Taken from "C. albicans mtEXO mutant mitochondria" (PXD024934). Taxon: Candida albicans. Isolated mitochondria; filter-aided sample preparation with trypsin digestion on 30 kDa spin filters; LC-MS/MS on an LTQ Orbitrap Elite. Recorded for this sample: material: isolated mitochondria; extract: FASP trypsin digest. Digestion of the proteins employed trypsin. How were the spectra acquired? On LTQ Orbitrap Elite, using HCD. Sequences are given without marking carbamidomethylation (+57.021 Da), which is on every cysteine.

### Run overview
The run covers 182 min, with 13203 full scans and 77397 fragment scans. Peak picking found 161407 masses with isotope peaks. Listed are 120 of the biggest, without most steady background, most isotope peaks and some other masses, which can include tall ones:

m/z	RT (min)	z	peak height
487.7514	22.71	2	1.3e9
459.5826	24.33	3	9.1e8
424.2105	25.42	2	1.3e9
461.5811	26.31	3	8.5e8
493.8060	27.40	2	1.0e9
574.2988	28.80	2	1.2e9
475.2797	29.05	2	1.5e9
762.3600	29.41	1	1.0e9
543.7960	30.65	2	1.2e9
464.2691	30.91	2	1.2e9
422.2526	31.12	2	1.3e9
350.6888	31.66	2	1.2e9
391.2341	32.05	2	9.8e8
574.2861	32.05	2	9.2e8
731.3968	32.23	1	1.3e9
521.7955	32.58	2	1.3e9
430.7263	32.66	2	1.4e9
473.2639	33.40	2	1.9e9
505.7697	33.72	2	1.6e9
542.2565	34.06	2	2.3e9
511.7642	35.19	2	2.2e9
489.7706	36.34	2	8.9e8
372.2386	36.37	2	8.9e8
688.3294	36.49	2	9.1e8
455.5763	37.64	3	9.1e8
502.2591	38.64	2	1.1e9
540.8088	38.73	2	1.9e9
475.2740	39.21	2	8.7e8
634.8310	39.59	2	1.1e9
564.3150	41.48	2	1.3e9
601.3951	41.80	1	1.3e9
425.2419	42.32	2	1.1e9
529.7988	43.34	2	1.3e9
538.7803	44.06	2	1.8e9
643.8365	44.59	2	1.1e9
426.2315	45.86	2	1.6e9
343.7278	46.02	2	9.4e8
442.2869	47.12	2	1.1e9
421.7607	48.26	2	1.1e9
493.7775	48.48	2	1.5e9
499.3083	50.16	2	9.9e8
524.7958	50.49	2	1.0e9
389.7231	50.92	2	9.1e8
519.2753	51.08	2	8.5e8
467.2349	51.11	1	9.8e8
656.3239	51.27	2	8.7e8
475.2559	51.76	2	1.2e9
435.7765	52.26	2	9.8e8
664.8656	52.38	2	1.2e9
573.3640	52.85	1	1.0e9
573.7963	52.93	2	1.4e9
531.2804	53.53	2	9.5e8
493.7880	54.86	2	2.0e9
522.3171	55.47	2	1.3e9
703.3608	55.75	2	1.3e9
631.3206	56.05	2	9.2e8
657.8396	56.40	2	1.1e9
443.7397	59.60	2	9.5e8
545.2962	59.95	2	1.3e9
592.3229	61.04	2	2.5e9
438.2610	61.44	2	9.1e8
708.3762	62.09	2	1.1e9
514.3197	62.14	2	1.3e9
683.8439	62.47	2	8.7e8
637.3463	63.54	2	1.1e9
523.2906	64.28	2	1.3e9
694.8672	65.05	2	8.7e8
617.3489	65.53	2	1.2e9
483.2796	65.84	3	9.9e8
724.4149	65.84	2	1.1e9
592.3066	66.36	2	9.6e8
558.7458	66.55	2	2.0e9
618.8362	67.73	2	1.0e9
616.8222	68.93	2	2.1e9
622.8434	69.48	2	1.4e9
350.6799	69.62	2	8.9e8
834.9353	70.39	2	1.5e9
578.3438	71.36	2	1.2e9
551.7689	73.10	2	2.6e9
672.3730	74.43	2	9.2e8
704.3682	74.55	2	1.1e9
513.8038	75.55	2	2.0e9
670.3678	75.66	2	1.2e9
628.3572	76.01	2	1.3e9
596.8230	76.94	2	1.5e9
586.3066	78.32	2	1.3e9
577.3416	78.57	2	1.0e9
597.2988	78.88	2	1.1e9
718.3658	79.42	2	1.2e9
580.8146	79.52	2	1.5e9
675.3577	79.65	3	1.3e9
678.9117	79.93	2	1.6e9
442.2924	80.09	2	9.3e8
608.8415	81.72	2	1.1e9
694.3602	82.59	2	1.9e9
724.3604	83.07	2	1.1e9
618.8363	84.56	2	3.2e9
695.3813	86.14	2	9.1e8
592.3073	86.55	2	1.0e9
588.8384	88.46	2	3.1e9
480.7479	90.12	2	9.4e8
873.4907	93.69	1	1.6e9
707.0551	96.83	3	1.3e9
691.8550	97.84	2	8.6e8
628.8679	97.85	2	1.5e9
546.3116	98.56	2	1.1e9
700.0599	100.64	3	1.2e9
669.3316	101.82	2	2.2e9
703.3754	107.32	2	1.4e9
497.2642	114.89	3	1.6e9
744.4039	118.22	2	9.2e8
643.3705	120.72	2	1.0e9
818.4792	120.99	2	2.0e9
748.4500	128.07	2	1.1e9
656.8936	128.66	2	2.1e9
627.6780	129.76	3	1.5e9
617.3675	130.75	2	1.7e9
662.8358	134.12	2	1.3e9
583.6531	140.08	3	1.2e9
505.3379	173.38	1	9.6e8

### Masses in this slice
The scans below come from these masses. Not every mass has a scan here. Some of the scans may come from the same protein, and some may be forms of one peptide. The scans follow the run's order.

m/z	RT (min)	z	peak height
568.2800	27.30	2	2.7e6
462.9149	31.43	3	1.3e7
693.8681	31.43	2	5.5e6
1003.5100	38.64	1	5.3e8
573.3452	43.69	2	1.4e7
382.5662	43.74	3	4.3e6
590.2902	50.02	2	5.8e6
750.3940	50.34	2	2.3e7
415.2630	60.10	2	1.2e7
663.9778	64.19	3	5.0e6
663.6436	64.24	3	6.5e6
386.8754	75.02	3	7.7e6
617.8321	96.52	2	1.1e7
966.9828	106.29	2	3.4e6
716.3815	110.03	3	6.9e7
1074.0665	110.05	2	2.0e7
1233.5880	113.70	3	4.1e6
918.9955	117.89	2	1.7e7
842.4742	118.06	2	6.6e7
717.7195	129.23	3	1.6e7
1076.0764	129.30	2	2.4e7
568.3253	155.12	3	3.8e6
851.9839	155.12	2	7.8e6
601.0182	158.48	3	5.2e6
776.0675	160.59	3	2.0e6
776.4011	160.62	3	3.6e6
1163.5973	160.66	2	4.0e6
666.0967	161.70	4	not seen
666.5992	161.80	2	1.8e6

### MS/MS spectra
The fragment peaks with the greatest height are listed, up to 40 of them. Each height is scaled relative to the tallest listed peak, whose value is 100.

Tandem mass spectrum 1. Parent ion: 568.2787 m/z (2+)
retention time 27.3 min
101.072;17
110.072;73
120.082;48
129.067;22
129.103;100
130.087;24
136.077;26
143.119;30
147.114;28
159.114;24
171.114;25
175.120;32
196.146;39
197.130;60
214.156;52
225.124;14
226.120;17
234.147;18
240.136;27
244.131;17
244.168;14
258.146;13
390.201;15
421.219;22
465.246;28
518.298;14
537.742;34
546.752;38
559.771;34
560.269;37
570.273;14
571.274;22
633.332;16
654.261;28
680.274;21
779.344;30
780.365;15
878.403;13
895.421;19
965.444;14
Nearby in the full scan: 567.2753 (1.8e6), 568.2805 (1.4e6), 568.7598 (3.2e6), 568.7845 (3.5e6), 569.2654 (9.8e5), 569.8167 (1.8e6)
Fragment matches: y1 (147.114) | y2 (234.147) | y6 (680.274) | y7 (779.344) | y8 (878.403) | y9 (965.444) | b2 (171.114) | b3 (258.146) | y1-H2O (129.103) | y1-NH3 (130.087) | b3-H2O (240.136) | a2 (143.119) | precursor-NH3^2 (559.771) | precursor-NH3^2 M+1 (560.269)
Likeliest peptide: VASVVDDTDSK, probability 99%

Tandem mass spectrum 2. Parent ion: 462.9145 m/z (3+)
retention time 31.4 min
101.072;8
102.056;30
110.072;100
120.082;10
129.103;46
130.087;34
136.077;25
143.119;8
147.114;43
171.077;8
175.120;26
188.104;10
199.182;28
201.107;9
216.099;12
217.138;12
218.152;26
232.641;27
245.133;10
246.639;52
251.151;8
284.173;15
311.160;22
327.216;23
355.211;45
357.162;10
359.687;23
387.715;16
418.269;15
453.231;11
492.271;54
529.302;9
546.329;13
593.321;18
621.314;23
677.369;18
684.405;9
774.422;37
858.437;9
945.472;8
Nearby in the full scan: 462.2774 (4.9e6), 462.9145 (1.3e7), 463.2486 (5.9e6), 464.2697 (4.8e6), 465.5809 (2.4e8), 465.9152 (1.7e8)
Fragment matches: y1 (147.114) | y2 (284.173) | y8 (858.437) | y9 (945.472) | b5 (529.302) | y1-H2O (129.103) | y1-NH3 (130.087) | a2 (199.182) | E immonium (102.056) | H immonium (110.072)
Likeliest peptide: LINTSSSASEIHK, probability 90%

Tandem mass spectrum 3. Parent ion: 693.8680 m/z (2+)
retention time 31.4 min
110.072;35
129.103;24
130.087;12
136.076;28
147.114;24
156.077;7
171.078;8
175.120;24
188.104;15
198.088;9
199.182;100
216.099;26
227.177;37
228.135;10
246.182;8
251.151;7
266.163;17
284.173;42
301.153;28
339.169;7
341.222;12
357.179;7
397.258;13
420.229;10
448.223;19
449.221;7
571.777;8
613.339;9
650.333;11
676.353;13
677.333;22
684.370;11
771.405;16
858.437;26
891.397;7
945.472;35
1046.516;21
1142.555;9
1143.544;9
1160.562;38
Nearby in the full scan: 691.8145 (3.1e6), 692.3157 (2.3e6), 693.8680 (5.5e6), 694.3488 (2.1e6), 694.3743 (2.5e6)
The same neutral mass as scan 2, in a different charge state and at about the same time. Recurring here: that scan's y1, y2, y8 and y9.
Fragment matches: y1 (147.114) | y2 (284.173) | y3 (397.258) | y5 (613.339) | y6 (684.370) | y7 (771.405) | y8 (858.437) | y9 (945.472) | y10 (1046.516) | y11 (1160.562) | b2 (227.177) | b3 (341.222) | y1-H2O (129.103) | y1-NH3 (130.087) | y2-H2O (266.163) | y11-H2O (1142.555) | y11-NH3 (1143.544) | y11-H2O^2 (571.777) | a2 (199.182) | int(NT-CO) (188.104) | int(NT-H2O) (198.088) | int(NT) (216.099) | int(IN) (228.135) | int(IH) (251.151) | H immonium (110.072)
Likeliest peptide: LINTSSSASEIHK, probability 99%

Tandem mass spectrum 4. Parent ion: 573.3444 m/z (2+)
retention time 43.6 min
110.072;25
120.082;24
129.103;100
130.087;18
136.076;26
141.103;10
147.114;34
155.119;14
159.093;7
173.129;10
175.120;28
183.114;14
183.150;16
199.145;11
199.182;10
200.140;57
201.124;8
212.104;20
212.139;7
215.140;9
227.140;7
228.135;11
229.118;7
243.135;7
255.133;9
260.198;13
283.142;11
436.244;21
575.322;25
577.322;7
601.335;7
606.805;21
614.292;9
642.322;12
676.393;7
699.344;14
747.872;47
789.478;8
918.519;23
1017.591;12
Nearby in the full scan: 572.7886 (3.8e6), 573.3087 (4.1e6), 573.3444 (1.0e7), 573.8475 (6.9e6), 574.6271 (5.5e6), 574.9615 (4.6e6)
Fragment matches: y1 (147.114) | y2 (260.198) | y5 (577.322) | y6 (676.393) | y7 (789.478) | y8 (918.519) | y9 (1017.591) | y1-H2O (129.103) | y1-NH3 (130.087)
Likeliest peptide: KVELVESTIK, probability 99%

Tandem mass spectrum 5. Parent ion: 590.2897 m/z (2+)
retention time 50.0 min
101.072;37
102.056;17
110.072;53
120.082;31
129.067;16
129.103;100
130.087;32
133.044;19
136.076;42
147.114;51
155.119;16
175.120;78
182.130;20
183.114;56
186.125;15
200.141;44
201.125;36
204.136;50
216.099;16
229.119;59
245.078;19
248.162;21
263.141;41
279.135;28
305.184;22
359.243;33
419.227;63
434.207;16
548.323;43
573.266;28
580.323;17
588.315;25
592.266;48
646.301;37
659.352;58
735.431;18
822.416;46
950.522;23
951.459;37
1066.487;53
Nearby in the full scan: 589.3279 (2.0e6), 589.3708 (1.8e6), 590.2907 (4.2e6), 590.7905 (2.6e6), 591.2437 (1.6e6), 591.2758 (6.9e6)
Fragment matches: y1 (175.120) | y3 (359.243) | y5 (588.315) | y6 (659.352) | y7 (822.416) | y8 (951.459) | y9 (1066.487) | b2 (229.119) | b5 (592.266) | a2 (201.125) | E immonium (102.056) | Y immonium (136.076)
Likeliest peptide: IDEYANDALR, probability 99%

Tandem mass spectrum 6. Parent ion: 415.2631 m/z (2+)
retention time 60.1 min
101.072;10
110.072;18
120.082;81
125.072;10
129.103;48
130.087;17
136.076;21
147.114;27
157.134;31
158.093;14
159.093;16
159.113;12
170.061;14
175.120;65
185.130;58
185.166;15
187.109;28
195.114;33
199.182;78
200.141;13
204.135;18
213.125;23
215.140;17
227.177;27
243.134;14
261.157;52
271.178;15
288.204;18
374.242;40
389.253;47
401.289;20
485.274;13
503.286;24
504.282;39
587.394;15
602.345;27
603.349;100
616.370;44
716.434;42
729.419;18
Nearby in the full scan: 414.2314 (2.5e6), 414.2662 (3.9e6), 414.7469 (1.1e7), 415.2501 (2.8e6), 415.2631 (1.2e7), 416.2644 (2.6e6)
Fragment matches: y1 (175.120) | y2 (288.204) | y3 (389.253) | y4 (504.282) | y5 (603.349) | y6 (716.434) | b2 (227.177) | y1-NH3 (158.093) | y2-NH3 (271.178) | a2 (199.182)
Likeliest peptide: ILVDTLR, probability 99%

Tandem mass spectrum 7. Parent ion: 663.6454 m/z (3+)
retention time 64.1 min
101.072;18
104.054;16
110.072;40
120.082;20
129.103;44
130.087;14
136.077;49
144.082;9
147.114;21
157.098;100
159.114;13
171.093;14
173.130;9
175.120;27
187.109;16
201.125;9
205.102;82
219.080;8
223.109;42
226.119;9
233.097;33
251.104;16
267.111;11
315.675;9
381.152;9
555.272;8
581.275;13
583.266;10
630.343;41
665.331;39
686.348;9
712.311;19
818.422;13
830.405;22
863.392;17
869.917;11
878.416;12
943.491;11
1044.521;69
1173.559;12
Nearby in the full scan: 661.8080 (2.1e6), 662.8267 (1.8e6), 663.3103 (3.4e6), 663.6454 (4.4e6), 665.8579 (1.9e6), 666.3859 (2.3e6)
Fragment matches: y1 (175.120) | y5 (630.343) | y5^2 (315.675) | y7 (818.422) | y9 (1044.521) | y10 (1173.559) | y15^2 (878.416) | b2 (233.097) | a2 (205.102) | int(NHE) (381.152) | Q immonium (101.072) | M immonium (104.054) | H immonium (110.072)
Likeliest peptide: TMMSLNHEPESTPMQVR isolated at M+1, probability 90%

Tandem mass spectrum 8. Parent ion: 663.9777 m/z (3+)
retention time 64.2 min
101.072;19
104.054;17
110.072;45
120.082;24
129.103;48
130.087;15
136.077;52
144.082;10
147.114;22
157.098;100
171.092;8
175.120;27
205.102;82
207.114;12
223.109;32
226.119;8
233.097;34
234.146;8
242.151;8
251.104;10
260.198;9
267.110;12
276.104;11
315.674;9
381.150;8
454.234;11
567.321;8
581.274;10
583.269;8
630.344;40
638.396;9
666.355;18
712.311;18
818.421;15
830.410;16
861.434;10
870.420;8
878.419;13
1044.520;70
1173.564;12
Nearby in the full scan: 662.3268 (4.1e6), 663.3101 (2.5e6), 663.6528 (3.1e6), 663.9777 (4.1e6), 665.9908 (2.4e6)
Fragment matches: y1 (175.120) | y5 (630.344) | y5^2 (315.674) | y7 (818.421) | y9 (1044.520) | y10 (1173.564) | y15^2 (878.419) | b2 (233.097) | a2 (205.102) | int(HE) (267.110) | Q immonium (101.072) | M immonium (104.054) | H immonium (110.072)
Likeliest peptide: TMMSLNHEPESTPMQVR isolated at M+2, probability 90%

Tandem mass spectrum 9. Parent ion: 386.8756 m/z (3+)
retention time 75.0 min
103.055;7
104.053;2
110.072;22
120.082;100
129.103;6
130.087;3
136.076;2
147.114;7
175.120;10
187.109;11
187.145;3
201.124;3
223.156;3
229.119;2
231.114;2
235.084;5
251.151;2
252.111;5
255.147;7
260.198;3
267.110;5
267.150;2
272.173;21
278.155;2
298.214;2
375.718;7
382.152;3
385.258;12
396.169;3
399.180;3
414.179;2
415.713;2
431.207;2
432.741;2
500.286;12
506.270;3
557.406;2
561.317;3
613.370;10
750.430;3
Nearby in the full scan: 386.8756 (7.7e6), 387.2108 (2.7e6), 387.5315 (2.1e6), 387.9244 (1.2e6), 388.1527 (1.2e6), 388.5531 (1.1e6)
Fragment matches: y1 (175.120) | y2 (272.173) | y3 (385.258) | y4 (500.286) | y5 (613.370) | y6 (750.430) | y6^2 (375.718) | y7^2 (432.741) | y8^2 (506.270) | y2-NH3 (255.147) | a2 (267.150) | int(ID-CO) (201.124) | int(HI-CO) (223.156) | int(ID) (229.119) | int(HI) (251.151) | int(NH) (252.111) | int(FNH) (399.180) | H immonium (110.072) | F immonium (120.082)
Likeliest peptide: FFNHIDIPR, probability 99%

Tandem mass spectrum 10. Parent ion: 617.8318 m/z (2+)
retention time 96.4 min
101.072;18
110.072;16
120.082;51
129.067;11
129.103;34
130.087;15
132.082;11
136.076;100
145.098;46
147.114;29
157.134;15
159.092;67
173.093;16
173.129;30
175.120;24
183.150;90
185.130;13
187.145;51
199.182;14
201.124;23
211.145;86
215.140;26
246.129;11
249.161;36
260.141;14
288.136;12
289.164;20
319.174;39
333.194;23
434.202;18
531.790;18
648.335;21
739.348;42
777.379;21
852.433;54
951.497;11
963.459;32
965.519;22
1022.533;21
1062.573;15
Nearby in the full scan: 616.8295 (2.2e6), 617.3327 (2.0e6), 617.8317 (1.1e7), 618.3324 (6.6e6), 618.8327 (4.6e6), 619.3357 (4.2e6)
Fragment matches: y1 (147.114) | y2 (333.194) | y6 (739.348) | y7 (852.433) | y8 (965.519) | y9 (1062.573) | y9^2 (531.790) | b2 (173.093) | y1-H2O (129.103) | y1-NH3 (130.087) | a2 (145.098) | W immonium (159.092)
Likeliest peptide: TAPLISTSMWK, probability 99%

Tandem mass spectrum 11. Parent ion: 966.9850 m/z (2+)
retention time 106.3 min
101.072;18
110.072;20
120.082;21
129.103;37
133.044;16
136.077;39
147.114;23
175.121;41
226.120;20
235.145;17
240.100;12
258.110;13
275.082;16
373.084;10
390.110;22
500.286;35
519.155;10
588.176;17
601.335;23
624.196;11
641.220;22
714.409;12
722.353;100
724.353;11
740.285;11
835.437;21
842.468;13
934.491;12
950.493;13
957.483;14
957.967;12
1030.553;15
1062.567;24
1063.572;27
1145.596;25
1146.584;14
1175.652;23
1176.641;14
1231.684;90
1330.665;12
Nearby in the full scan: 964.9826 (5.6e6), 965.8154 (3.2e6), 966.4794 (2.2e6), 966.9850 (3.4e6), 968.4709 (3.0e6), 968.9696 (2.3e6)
Fragment matches: y1 (175.121) | y6 (722.353) | y7 (835.437) | y9 (1062.567) | y10 (1175.652) | b2 (258.110) | b2-H2O (240.100) | b6-NH3 (641.220) | b7-NH3 (740.285) | a1 (101.072) | precursor-H2O^2 (957.483) | precursor-NH3^2 (957.967) | F immonium (120.082) | y9 M+1 (1063.572)
Likeliest peptide: QENNGDVIQVIPFESSR isolated at M+1, probability 85%; alternatively QENN[+0.9840]GDVIQVIPFESSR, probability 5%

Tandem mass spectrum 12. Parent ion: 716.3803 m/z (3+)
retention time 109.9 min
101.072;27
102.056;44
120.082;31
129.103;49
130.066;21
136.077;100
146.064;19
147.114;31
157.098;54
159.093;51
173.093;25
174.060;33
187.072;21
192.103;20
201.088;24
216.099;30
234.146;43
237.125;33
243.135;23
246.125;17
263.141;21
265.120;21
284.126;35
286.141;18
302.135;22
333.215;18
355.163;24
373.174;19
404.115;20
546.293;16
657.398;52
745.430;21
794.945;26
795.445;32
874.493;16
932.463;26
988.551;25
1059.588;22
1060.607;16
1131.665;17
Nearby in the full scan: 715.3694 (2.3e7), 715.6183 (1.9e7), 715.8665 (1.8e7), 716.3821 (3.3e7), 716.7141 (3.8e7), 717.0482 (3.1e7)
Fragment matches: y1 (147.114) | y2 (234.146) | y3 (333.215) | y6 (657.398) | y10 (1131.665) | y14^2 (794.945) | b2 (157.098) | b3 (286.141) | b4 (373.174) | b4-H2O (355.163) | a2 (129.103) | Q immonium (101.072) | E immonium (102.056) | F immonium (120.082) | W immonium (159.093) | y14^2 M+1 (795.445)
Likeliest peptide: VGESWSQLEAQFKPQVVSK, probability 99%

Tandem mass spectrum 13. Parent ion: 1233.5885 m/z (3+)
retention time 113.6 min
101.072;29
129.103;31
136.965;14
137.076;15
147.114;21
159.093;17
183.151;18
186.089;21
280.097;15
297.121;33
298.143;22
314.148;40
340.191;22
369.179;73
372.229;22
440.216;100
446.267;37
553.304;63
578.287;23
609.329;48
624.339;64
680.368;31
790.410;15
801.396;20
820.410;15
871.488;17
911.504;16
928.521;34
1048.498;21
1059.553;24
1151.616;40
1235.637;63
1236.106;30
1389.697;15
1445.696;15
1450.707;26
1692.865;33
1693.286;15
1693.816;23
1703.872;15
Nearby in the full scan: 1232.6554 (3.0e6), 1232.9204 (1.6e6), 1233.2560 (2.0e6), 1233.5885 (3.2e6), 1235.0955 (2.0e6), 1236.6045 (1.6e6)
Fragment matches: y1 (147.114) | y5 (578.287) | y7 (820.410) | y9 (1048.498) | y12 (1389.697) | b2 (186.089) | b3 (314.148) | y1-H2O (129.103) | b3-NH3 (297.121) | a1 (101.072)
Likeliest peptide: QGQPLEFNDTVGNQHDEPTSIDIINNEISSEQK isolated at M+2, probability 55%

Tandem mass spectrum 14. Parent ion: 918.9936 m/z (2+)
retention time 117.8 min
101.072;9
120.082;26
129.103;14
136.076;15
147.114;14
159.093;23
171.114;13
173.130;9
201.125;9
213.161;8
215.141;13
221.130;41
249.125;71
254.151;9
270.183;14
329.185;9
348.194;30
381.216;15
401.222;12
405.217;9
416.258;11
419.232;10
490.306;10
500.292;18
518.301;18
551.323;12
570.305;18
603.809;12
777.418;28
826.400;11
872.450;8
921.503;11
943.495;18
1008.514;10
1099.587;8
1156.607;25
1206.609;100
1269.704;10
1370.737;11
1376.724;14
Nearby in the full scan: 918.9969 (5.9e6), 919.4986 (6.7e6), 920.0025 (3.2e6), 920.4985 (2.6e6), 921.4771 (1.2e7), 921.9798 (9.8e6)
Fragment matches: y1 (147.114) | y3 (381.216) | y5 (551.323) | y7 (777.418) | y10 (1008.514) | y12 (1206.609) | y12^2 (603.809) | y14 (1376.724) | b2 (249.125) | b3 (348.194) | b5 (518.301) | y1-H2O (129.103) | y2-NH3 (201.125) | b5-H2O (500.292) | a2 (221.130) | a5 (490.306) | int(LG) (171.114) | int(VL) (213.161) | int(VLG) (270.183) | int(GIYA) (405.217) | F immonium (120.082) | Y immonium (136.076)
Likeliest peptide: TFVLGLPTGSSPEGIYAK, probability 99%

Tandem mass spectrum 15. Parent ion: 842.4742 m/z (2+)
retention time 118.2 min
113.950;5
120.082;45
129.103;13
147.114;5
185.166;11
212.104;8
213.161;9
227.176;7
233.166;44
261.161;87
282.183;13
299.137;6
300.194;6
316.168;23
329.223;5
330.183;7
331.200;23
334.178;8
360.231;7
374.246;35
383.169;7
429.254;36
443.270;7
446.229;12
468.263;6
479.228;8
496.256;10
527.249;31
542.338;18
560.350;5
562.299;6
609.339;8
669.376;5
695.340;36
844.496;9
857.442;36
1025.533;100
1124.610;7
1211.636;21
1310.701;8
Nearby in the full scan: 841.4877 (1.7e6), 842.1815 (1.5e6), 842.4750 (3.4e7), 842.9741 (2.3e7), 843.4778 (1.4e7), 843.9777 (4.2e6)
Fragment matches: y1 (147.114) | y3 (331.200) | y4 (446.229) | y8 (857.442) | y10 (1025.533) | y11 (1124.610) | y12 (1211.636) | y13 (1310.701) | b2 (261.161) | b3 (374.246) | b5 (560.350) | y1-H2O (129.103) | b5-H2O (542.338) | a2 (233.166) | int(LV-CO) (185.166) | int(PN) (212.104) | int(LV) (213.161) | int(LL) (227.176) | int(LVS-H2O) (282.183) | int(PNS) (299.137) | int(LVS) (300.194) | int(PNSID) (527.249) | F immonium (120.082)
Likeliest peptide: FLLVSVPAPNSIDPSK, probability 99%

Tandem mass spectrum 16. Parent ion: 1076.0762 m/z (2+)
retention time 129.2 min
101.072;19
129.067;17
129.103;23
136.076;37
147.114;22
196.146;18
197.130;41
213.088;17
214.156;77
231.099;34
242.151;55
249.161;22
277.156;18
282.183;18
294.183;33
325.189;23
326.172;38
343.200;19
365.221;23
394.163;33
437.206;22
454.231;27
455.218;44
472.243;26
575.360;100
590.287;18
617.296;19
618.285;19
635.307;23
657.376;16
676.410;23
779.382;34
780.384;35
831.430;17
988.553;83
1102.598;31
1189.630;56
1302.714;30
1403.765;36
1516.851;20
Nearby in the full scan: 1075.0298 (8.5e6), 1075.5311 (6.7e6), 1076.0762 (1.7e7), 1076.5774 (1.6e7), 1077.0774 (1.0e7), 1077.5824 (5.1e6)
Fragment matches: y1 (147.114) | y2 (294.183) | y3 (365.221) | y5 (575.360) | y6 (676.410) | y9 (988.553) | y10 (1102.598) | y11 (1189.630) | y12 (1302.714) | y13 (1403.765) | y14 (1516.851) | b2 (242.151) | b3 (343.200) | b4 (472.243) | b5 (635.307) | y1-H2O (129.103) | y2-NH3 (277.156) | b3-H2O (325.189) | b3-NH3 (326.172) | b4-H2O (454.231) | b4-NH3 (455.218) | b5-H2O (617.296) | b5-NH3 (618.285) | b7-H2O (831.430) | a1 (101.072) | a2 (214.156) | int(TE-H2O) (213.088) | int(TE) (231.099) | int(PLA) (282.183) | int(TEY) (394.163) | Y immonium (136.076)
Likeliest peptide: QITEYLTLSNPTNTPLAFK, probability 99%

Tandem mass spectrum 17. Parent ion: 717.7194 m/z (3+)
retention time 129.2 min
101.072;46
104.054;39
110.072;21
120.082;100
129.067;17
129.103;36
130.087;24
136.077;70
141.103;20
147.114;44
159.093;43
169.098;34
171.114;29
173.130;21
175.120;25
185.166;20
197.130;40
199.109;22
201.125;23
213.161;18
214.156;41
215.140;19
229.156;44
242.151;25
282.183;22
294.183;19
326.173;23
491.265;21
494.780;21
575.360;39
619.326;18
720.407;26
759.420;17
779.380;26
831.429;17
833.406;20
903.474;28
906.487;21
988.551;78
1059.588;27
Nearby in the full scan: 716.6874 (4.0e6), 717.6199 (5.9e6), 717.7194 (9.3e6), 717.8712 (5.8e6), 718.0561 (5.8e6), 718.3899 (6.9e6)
The same neutral mass as scan 16, at another charge and at about the same time. Recurring here: scan 16's b2, y1, y2, y5 and y9.
Fragment matches: y1 (147.114) | y2 (294.183) | y5 (575.360) | y9 (988.551) | y9^2 (494.780) | b2 (242.151) | y1-H2O (129.103) | y1-NH3 (130.087) | b3-NH3 (326.173) | b7-H2O (831.429) | a1 (101.072) | a2 (214.156) | int(PT-CO) (171.114) | int(LS-CO) (173.130) | int(IT-H2O) (197.130) | int(PT) (199.109) | int(LS) (201.125) | int(IT) (215.140) | int(PLA) (282.183) | F immonium (120.082) | Y immonium (136.077)
Likeliest peptide: QITEYLTLSNPTNTPLAFK, probability 90%

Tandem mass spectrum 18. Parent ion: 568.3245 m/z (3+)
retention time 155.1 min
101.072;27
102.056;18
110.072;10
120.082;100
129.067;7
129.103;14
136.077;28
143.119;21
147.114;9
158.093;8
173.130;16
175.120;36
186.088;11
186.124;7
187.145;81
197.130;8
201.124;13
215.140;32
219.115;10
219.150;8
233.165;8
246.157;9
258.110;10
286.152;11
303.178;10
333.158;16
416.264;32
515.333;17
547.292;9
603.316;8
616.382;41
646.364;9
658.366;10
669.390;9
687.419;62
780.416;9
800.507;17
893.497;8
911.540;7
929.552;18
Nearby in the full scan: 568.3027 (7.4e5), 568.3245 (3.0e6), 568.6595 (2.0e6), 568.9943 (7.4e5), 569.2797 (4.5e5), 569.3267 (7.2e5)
Fragment matches: y1 (175.120) | y2 (303.178) | y3 (416.264) | y4 (515.333) | y5 (616.382) | y6 (687.419) | y7 (800.507) | y8 (929.552) | b2 (215.140) | b5 (547.292) | b6 (646.364) | y1-NH3 (158.093) | y2-NH3 (286.152) | y8-H2O (911.540) | b2-H2O (197.130) | a2 (187.145) | int(TV-CO) (173.130) | int(AN) (186.088) | int(TV) (201.124) | int(FA) (219.115) | int(QE) (258.110) | int(FAN) (333.158) | Q immonium (101.072) | E immonium (102.056) | F immonium (120.082)
Likeliest peptide: TLFANVQEIATVLQR, probability 99%

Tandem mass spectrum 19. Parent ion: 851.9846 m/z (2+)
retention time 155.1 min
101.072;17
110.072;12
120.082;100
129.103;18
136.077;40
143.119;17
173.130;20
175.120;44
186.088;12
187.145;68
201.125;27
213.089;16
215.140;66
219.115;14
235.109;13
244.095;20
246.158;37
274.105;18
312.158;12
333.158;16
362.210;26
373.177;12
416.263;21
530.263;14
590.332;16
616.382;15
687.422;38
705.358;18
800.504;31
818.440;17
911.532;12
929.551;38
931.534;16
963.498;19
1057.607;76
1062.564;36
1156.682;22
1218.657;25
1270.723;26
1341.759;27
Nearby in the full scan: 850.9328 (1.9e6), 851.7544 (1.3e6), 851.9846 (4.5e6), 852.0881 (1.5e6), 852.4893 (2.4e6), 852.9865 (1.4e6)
Same neutral mass as scan 18, in a different charge state and at about the same time. Recurring here: that scan's b2, y1, y3, y5, y6, y7 and y8.
Fragment matches: y1 (175.120) | y3 (416.263) | y5 (616.382) | y6 (687.422) | y7 (800.504) | y8 (929.551) | y9 (1057.607) | y10 (1156.682) | y11 (1270.723) | y12 (1341.759) | b2 (215.140) | b3 (362.210) | y8-H2O (911.532) | b5-NH3 (530.263) | a2 (187.145) | int(AN) (186.088) | int(FA) (219.115) | int(FAN) (333.158) | Q immonium (101.072) | F immonium (120.082)
Likeliest peptide: TLFANVQEIATVLQR, probability 99%
Likely interfering peptide: VTGDLGVVNFVEIDAR, 2+, precursor 852.46. Ions: b2 (201.125) | y2 (246.158) | b4 (373.177) | y8 (963.498) | y9 (1062.564) | y11 (1218.657)

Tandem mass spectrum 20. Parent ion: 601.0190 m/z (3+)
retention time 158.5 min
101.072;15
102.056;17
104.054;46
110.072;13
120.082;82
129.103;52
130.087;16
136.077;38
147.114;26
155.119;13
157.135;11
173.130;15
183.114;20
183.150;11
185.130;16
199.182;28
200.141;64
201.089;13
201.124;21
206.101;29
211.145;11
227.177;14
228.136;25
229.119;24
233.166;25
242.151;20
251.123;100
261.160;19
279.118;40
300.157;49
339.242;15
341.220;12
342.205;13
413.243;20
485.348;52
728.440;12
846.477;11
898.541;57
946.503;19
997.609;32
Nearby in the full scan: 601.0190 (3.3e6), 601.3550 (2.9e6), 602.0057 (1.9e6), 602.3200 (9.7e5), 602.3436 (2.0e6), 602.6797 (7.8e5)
Fragment matches: y1 (147.114) | y4 (485.348) | y6 (728.440) | y8 (898.541) | y9 (997.609) | b2 (279.118) | y1-H2O (129.103) | y1-NH3 (130.087) | a2 (251.123) | int(AL-CO) (157.135) | int(PL-CO) (183.150) | int(AL) (185.130) | int(IL-CO) (199.182) | int(LD-CO) (201.124) | int(PL) (211.145) | int(IL) (227.177) | int(LD) (229.119) | int(FI-CO) (233.166) | int(IQ) (242.151) | int(FI) (261.160) | int(LDA) (300.157) | int(PLK) (339.242) | int(ALVG) (341.220) | int(ILD) (342.205) | int(ILDA) (413.243) | Q immonium (101.072) | M immonium (104.054) | F immonium (120.082)
Likeliest peptide: MFILDALVGIQDPLKK, probability 90%

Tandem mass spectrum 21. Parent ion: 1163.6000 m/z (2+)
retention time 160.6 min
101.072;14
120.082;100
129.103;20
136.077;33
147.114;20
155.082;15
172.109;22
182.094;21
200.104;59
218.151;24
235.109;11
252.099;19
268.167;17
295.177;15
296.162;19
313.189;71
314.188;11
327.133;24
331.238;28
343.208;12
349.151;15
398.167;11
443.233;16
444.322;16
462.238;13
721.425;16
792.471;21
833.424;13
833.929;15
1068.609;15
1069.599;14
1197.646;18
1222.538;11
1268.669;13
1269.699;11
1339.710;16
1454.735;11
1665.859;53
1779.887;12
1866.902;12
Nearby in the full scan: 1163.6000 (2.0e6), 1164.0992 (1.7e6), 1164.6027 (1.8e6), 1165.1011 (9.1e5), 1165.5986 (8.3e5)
Fragment matches: y1 (147.114) | y2 (218.151) | y3 (331.238) | y4 (444.322) | y6 (721.425) | y7 (792.471) | y9 (1068.609) | y10 (1197.646) | y11 (1268.669) | y12 (1339.710) | y13 (1454.735) | y15 (1665.859) | y15^2 (833.424) | y16 (1779.887) | y17 (1866.902) | b2 (200.104) | b3 (313.189) | y1-H2O (129.103) | b2-H2O (182.094) | b3-H2O (295.177) | b3-NH3 (296.162) | b4-NH3 (443.233) | a1 (101.072) | a2 (172.109) | int(FS) (235.109) | int(PND) (327.133) | int(FSN) (349.151) | int(PNDA) (398.167) | int(IFSN) (462.238) | F immonium (120.082) | Y immonium (136.077) | y15^2 M+1 (833.929)
Likeliest peptide: QAIFSNPNDAAEYLANYIIAK, probability 99%

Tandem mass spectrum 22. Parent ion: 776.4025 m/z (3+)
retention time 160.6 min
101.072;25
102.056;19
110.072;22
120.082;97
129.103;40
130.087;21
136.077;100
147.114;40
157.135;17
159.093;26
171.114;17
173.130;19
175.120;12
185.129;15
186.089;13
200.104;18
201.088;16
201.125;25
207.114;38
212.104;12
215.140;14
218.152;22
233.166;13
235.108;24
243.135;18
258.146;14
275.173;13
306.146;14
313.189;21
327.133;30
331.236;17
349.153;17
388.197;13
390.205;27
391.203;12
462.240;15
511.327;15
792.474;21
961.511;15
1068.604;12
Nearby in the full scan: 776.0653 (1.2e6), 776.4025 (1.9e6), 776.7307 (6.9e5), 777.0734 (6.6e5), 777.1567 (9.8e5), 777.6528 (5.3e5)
Fragment matches: y1 (147.114) | y2 (218.152) | y3 (331.236) | y7 (792.474) | b2 (200.104) | b3 (313.189) | y1-H2O (129.103) | y1-NH3 (130.087) | y2-NH3 (201.125) | a1 (101.072) | int(AI-CO) (157.135) | int(AI) (185.129) | int(AN) (186.089) | int(AE) (201.088) | int(FS-CO) (207.114) | int(NP) (212.104) | int(FS) (235.108) | int(PND) (327.133) | int(FSN) (349.153) | int(NYI) (391.203) | int(IFSN) (462.240) | E immonium (102.056) | F immonium (120.082) | Y immonium (136.077)
Likeliest peptide: QAIFSNPNDAAEYLANYIIAK isolated at M+1, probability 85%

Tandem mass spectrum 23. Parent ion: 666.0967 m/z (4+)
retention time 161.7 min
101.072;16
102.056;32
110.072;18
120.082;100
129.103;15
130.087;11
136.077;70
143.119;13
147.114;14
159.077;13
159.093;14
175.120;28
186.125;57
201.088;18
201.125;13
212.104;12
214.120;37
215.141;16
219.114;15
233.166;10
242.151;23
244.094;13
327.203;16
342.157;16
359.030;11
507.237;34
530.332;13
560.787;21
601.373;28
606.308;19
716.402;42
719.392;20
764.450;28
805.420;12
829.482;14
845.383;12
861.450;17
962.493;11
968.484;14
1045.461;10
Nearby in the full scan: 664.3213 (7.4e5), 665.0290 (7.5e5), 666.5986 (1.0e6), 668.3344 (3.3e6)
Fragment matches: y1 (175.120) | y8 (861.450) | y9 (962.493) | y11^2 (560.787) | b7 (805.420) | b8 (968.484) | b10-NH3^2 (606.308) | Q immonium (101.072) | E immonium (102.056) | H immonium (110.072) | F immonium (120.082) | Y immonium (136.077)
Likeliest peptide: SPEHLIQYLFAELGTTGSIDGEKR, probability 90%

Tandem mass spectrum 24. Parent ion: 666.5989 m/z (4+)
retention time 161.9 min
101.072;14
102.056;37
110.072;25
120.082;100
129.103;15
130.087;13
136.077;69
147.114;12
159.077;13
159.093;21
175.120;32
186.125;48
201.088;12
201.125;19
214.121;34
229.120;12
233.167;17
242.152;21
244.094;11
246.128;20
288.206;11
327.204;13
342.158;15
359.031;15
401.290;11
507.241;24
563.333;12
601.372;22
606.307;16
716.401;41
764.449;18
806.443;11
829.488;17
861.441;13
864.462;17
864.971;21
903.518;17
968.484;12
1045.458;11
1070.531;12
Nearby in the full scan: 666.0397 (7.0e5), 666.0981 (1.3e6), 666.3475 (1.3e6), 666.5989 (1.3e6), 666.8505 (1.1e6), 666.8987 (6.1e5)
Fragment matches: y1 (175.120) | y8 (861.441) | b8 (968.484) | b10-NH3^2 (606.307) | Q immonium (101.072) | E immonium (102.056) | H immonium (110.072) | F immonium (120.082) | Y immonium (136.077)
Likeliest peptide: SPEHLIQYLFAELGTTGSIDGEKR isolated at M+2, probability 25%; alternatively ESSRPTHSRSATLSGFMQSRILGR isolated at M+2, probability 10%

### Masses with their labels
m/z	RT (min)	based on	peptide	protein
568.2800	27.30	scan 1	VASVVDDTDSK	SUI3
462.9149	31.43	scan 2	LINTSSSASEIHK	PMC1
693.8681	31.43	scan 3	LINTSSSASEIHK	PMC1
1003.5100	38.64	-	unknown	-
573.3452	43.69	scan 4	KVELVESTIK	NAG1
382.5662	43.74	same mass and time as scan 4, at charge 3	KVELVESTIK	NAG1
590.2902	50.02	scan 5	IDEYANDALR	PMC1
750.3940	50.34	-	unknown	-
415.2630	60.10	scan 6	ILVDTLR	PMC1
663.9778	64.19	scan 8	TMMSLNHEPESTPMQVR isolated at M+2	PMC1
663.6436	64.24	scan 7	TMMSLNHEPESTPMQVR isolated at M+1	PMC1
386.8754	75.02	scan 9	FFNHIDIPR	NAG1
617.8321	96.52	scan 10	TAPLISTSMWK	PMC1
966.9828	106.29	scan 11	QENNGDVIQVIPFESSR isolated at M+1	PMC1
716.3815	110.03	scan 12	VGESWSQLEAQFKPQVVSK	Phosphatidylinositol-binding protein (A0A1D8PQC2)
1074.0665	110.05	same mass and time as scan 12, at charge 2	VGESWSQLEAQFKPQVVSK	Phosphatidylinositol-binding protein (A0A1D8PQC2)
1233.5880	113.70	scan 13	QGQPLEFNDTVGNQHDEPTSIDIINNEISSEQK isolated at M+2 (uncertain)	PMC1, if the peptide is right
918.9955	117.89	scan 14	TFVLGLPTGSSPEGIYAK	NAG1
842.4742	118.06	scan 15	FLLVSVPAPNSIDPSK	Phosphatidylinositol-binding protein (A0A1D8PQC2)
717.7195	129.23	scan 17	QITEYLTLSNPTNTPLAFK	Phosphatidylinositol-binding protein (A0A1D8PQC2)
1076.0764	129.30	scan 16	QITEYLTLSNPTNTPLAFK	Phosphatidylinositol-binding protein (A0A1D8PQC2)
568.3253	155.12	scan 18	TLFANVQEIATVLQR	SUI3
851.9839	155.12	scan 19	TLFANVQEIATVLQR	SUI3
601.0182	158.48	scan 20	MFILDALVGIQDPLKK	PMC1
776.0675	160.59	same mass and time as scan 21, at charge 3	QAIFSNPNDAAEYLANYIIAK	NAG1
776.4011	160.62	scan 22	QAIFSNPNDAAEYLANYIIAK isolated at M+1	NAG1
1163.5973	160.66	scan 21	QAIFSNPNDAAEYLANYIIAK	NAG1
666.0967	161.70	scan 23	SPEHLIQYLFAELGTTGSIDGEKR	SUI3
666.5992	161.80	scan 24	SPEHLIQYLFAELGTTGSIDGEKR isolated at M+2 (only a guess)	SUI3, if the peptide is right

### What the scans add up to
- Scans 1, 18, 19 and 23: 3 peptides of Translation initiation factor eIF2 subunit beta (SUI3, A0A1D8PRJ6). These scans cover residues 19-29 and 168-206 of its 281 residues. Scan 24 may belong here too.
- Scans 2, 3, 5, 6, 7, 8, 10, 11 and 20: 7 peptides of Calcium-transporting ATPase (PMC1, Q5AJ65). These scans cover residues 362-378, 629-645, 698-707, 748-776, 858-864 and 1000-1010 of its 1211 residues. Scan 13 may belong here too.
- Scans 4, 9, 14, 21 and 22: 4 peptides of Glucosamine-6-phosphate isomerase (NAG1, Q04802). These scans cover residues 3-23, 30-47, 89-97 and 155-164 of its 248 residues.
- Scans 12, 15, 16 and 17: 3 peptides of Phosphatidylinositol-binding protein (CAALFM_C604100WA, A0A1D8PQC2). These scans cover residues 17-35 and 82-116 of its 369 residues.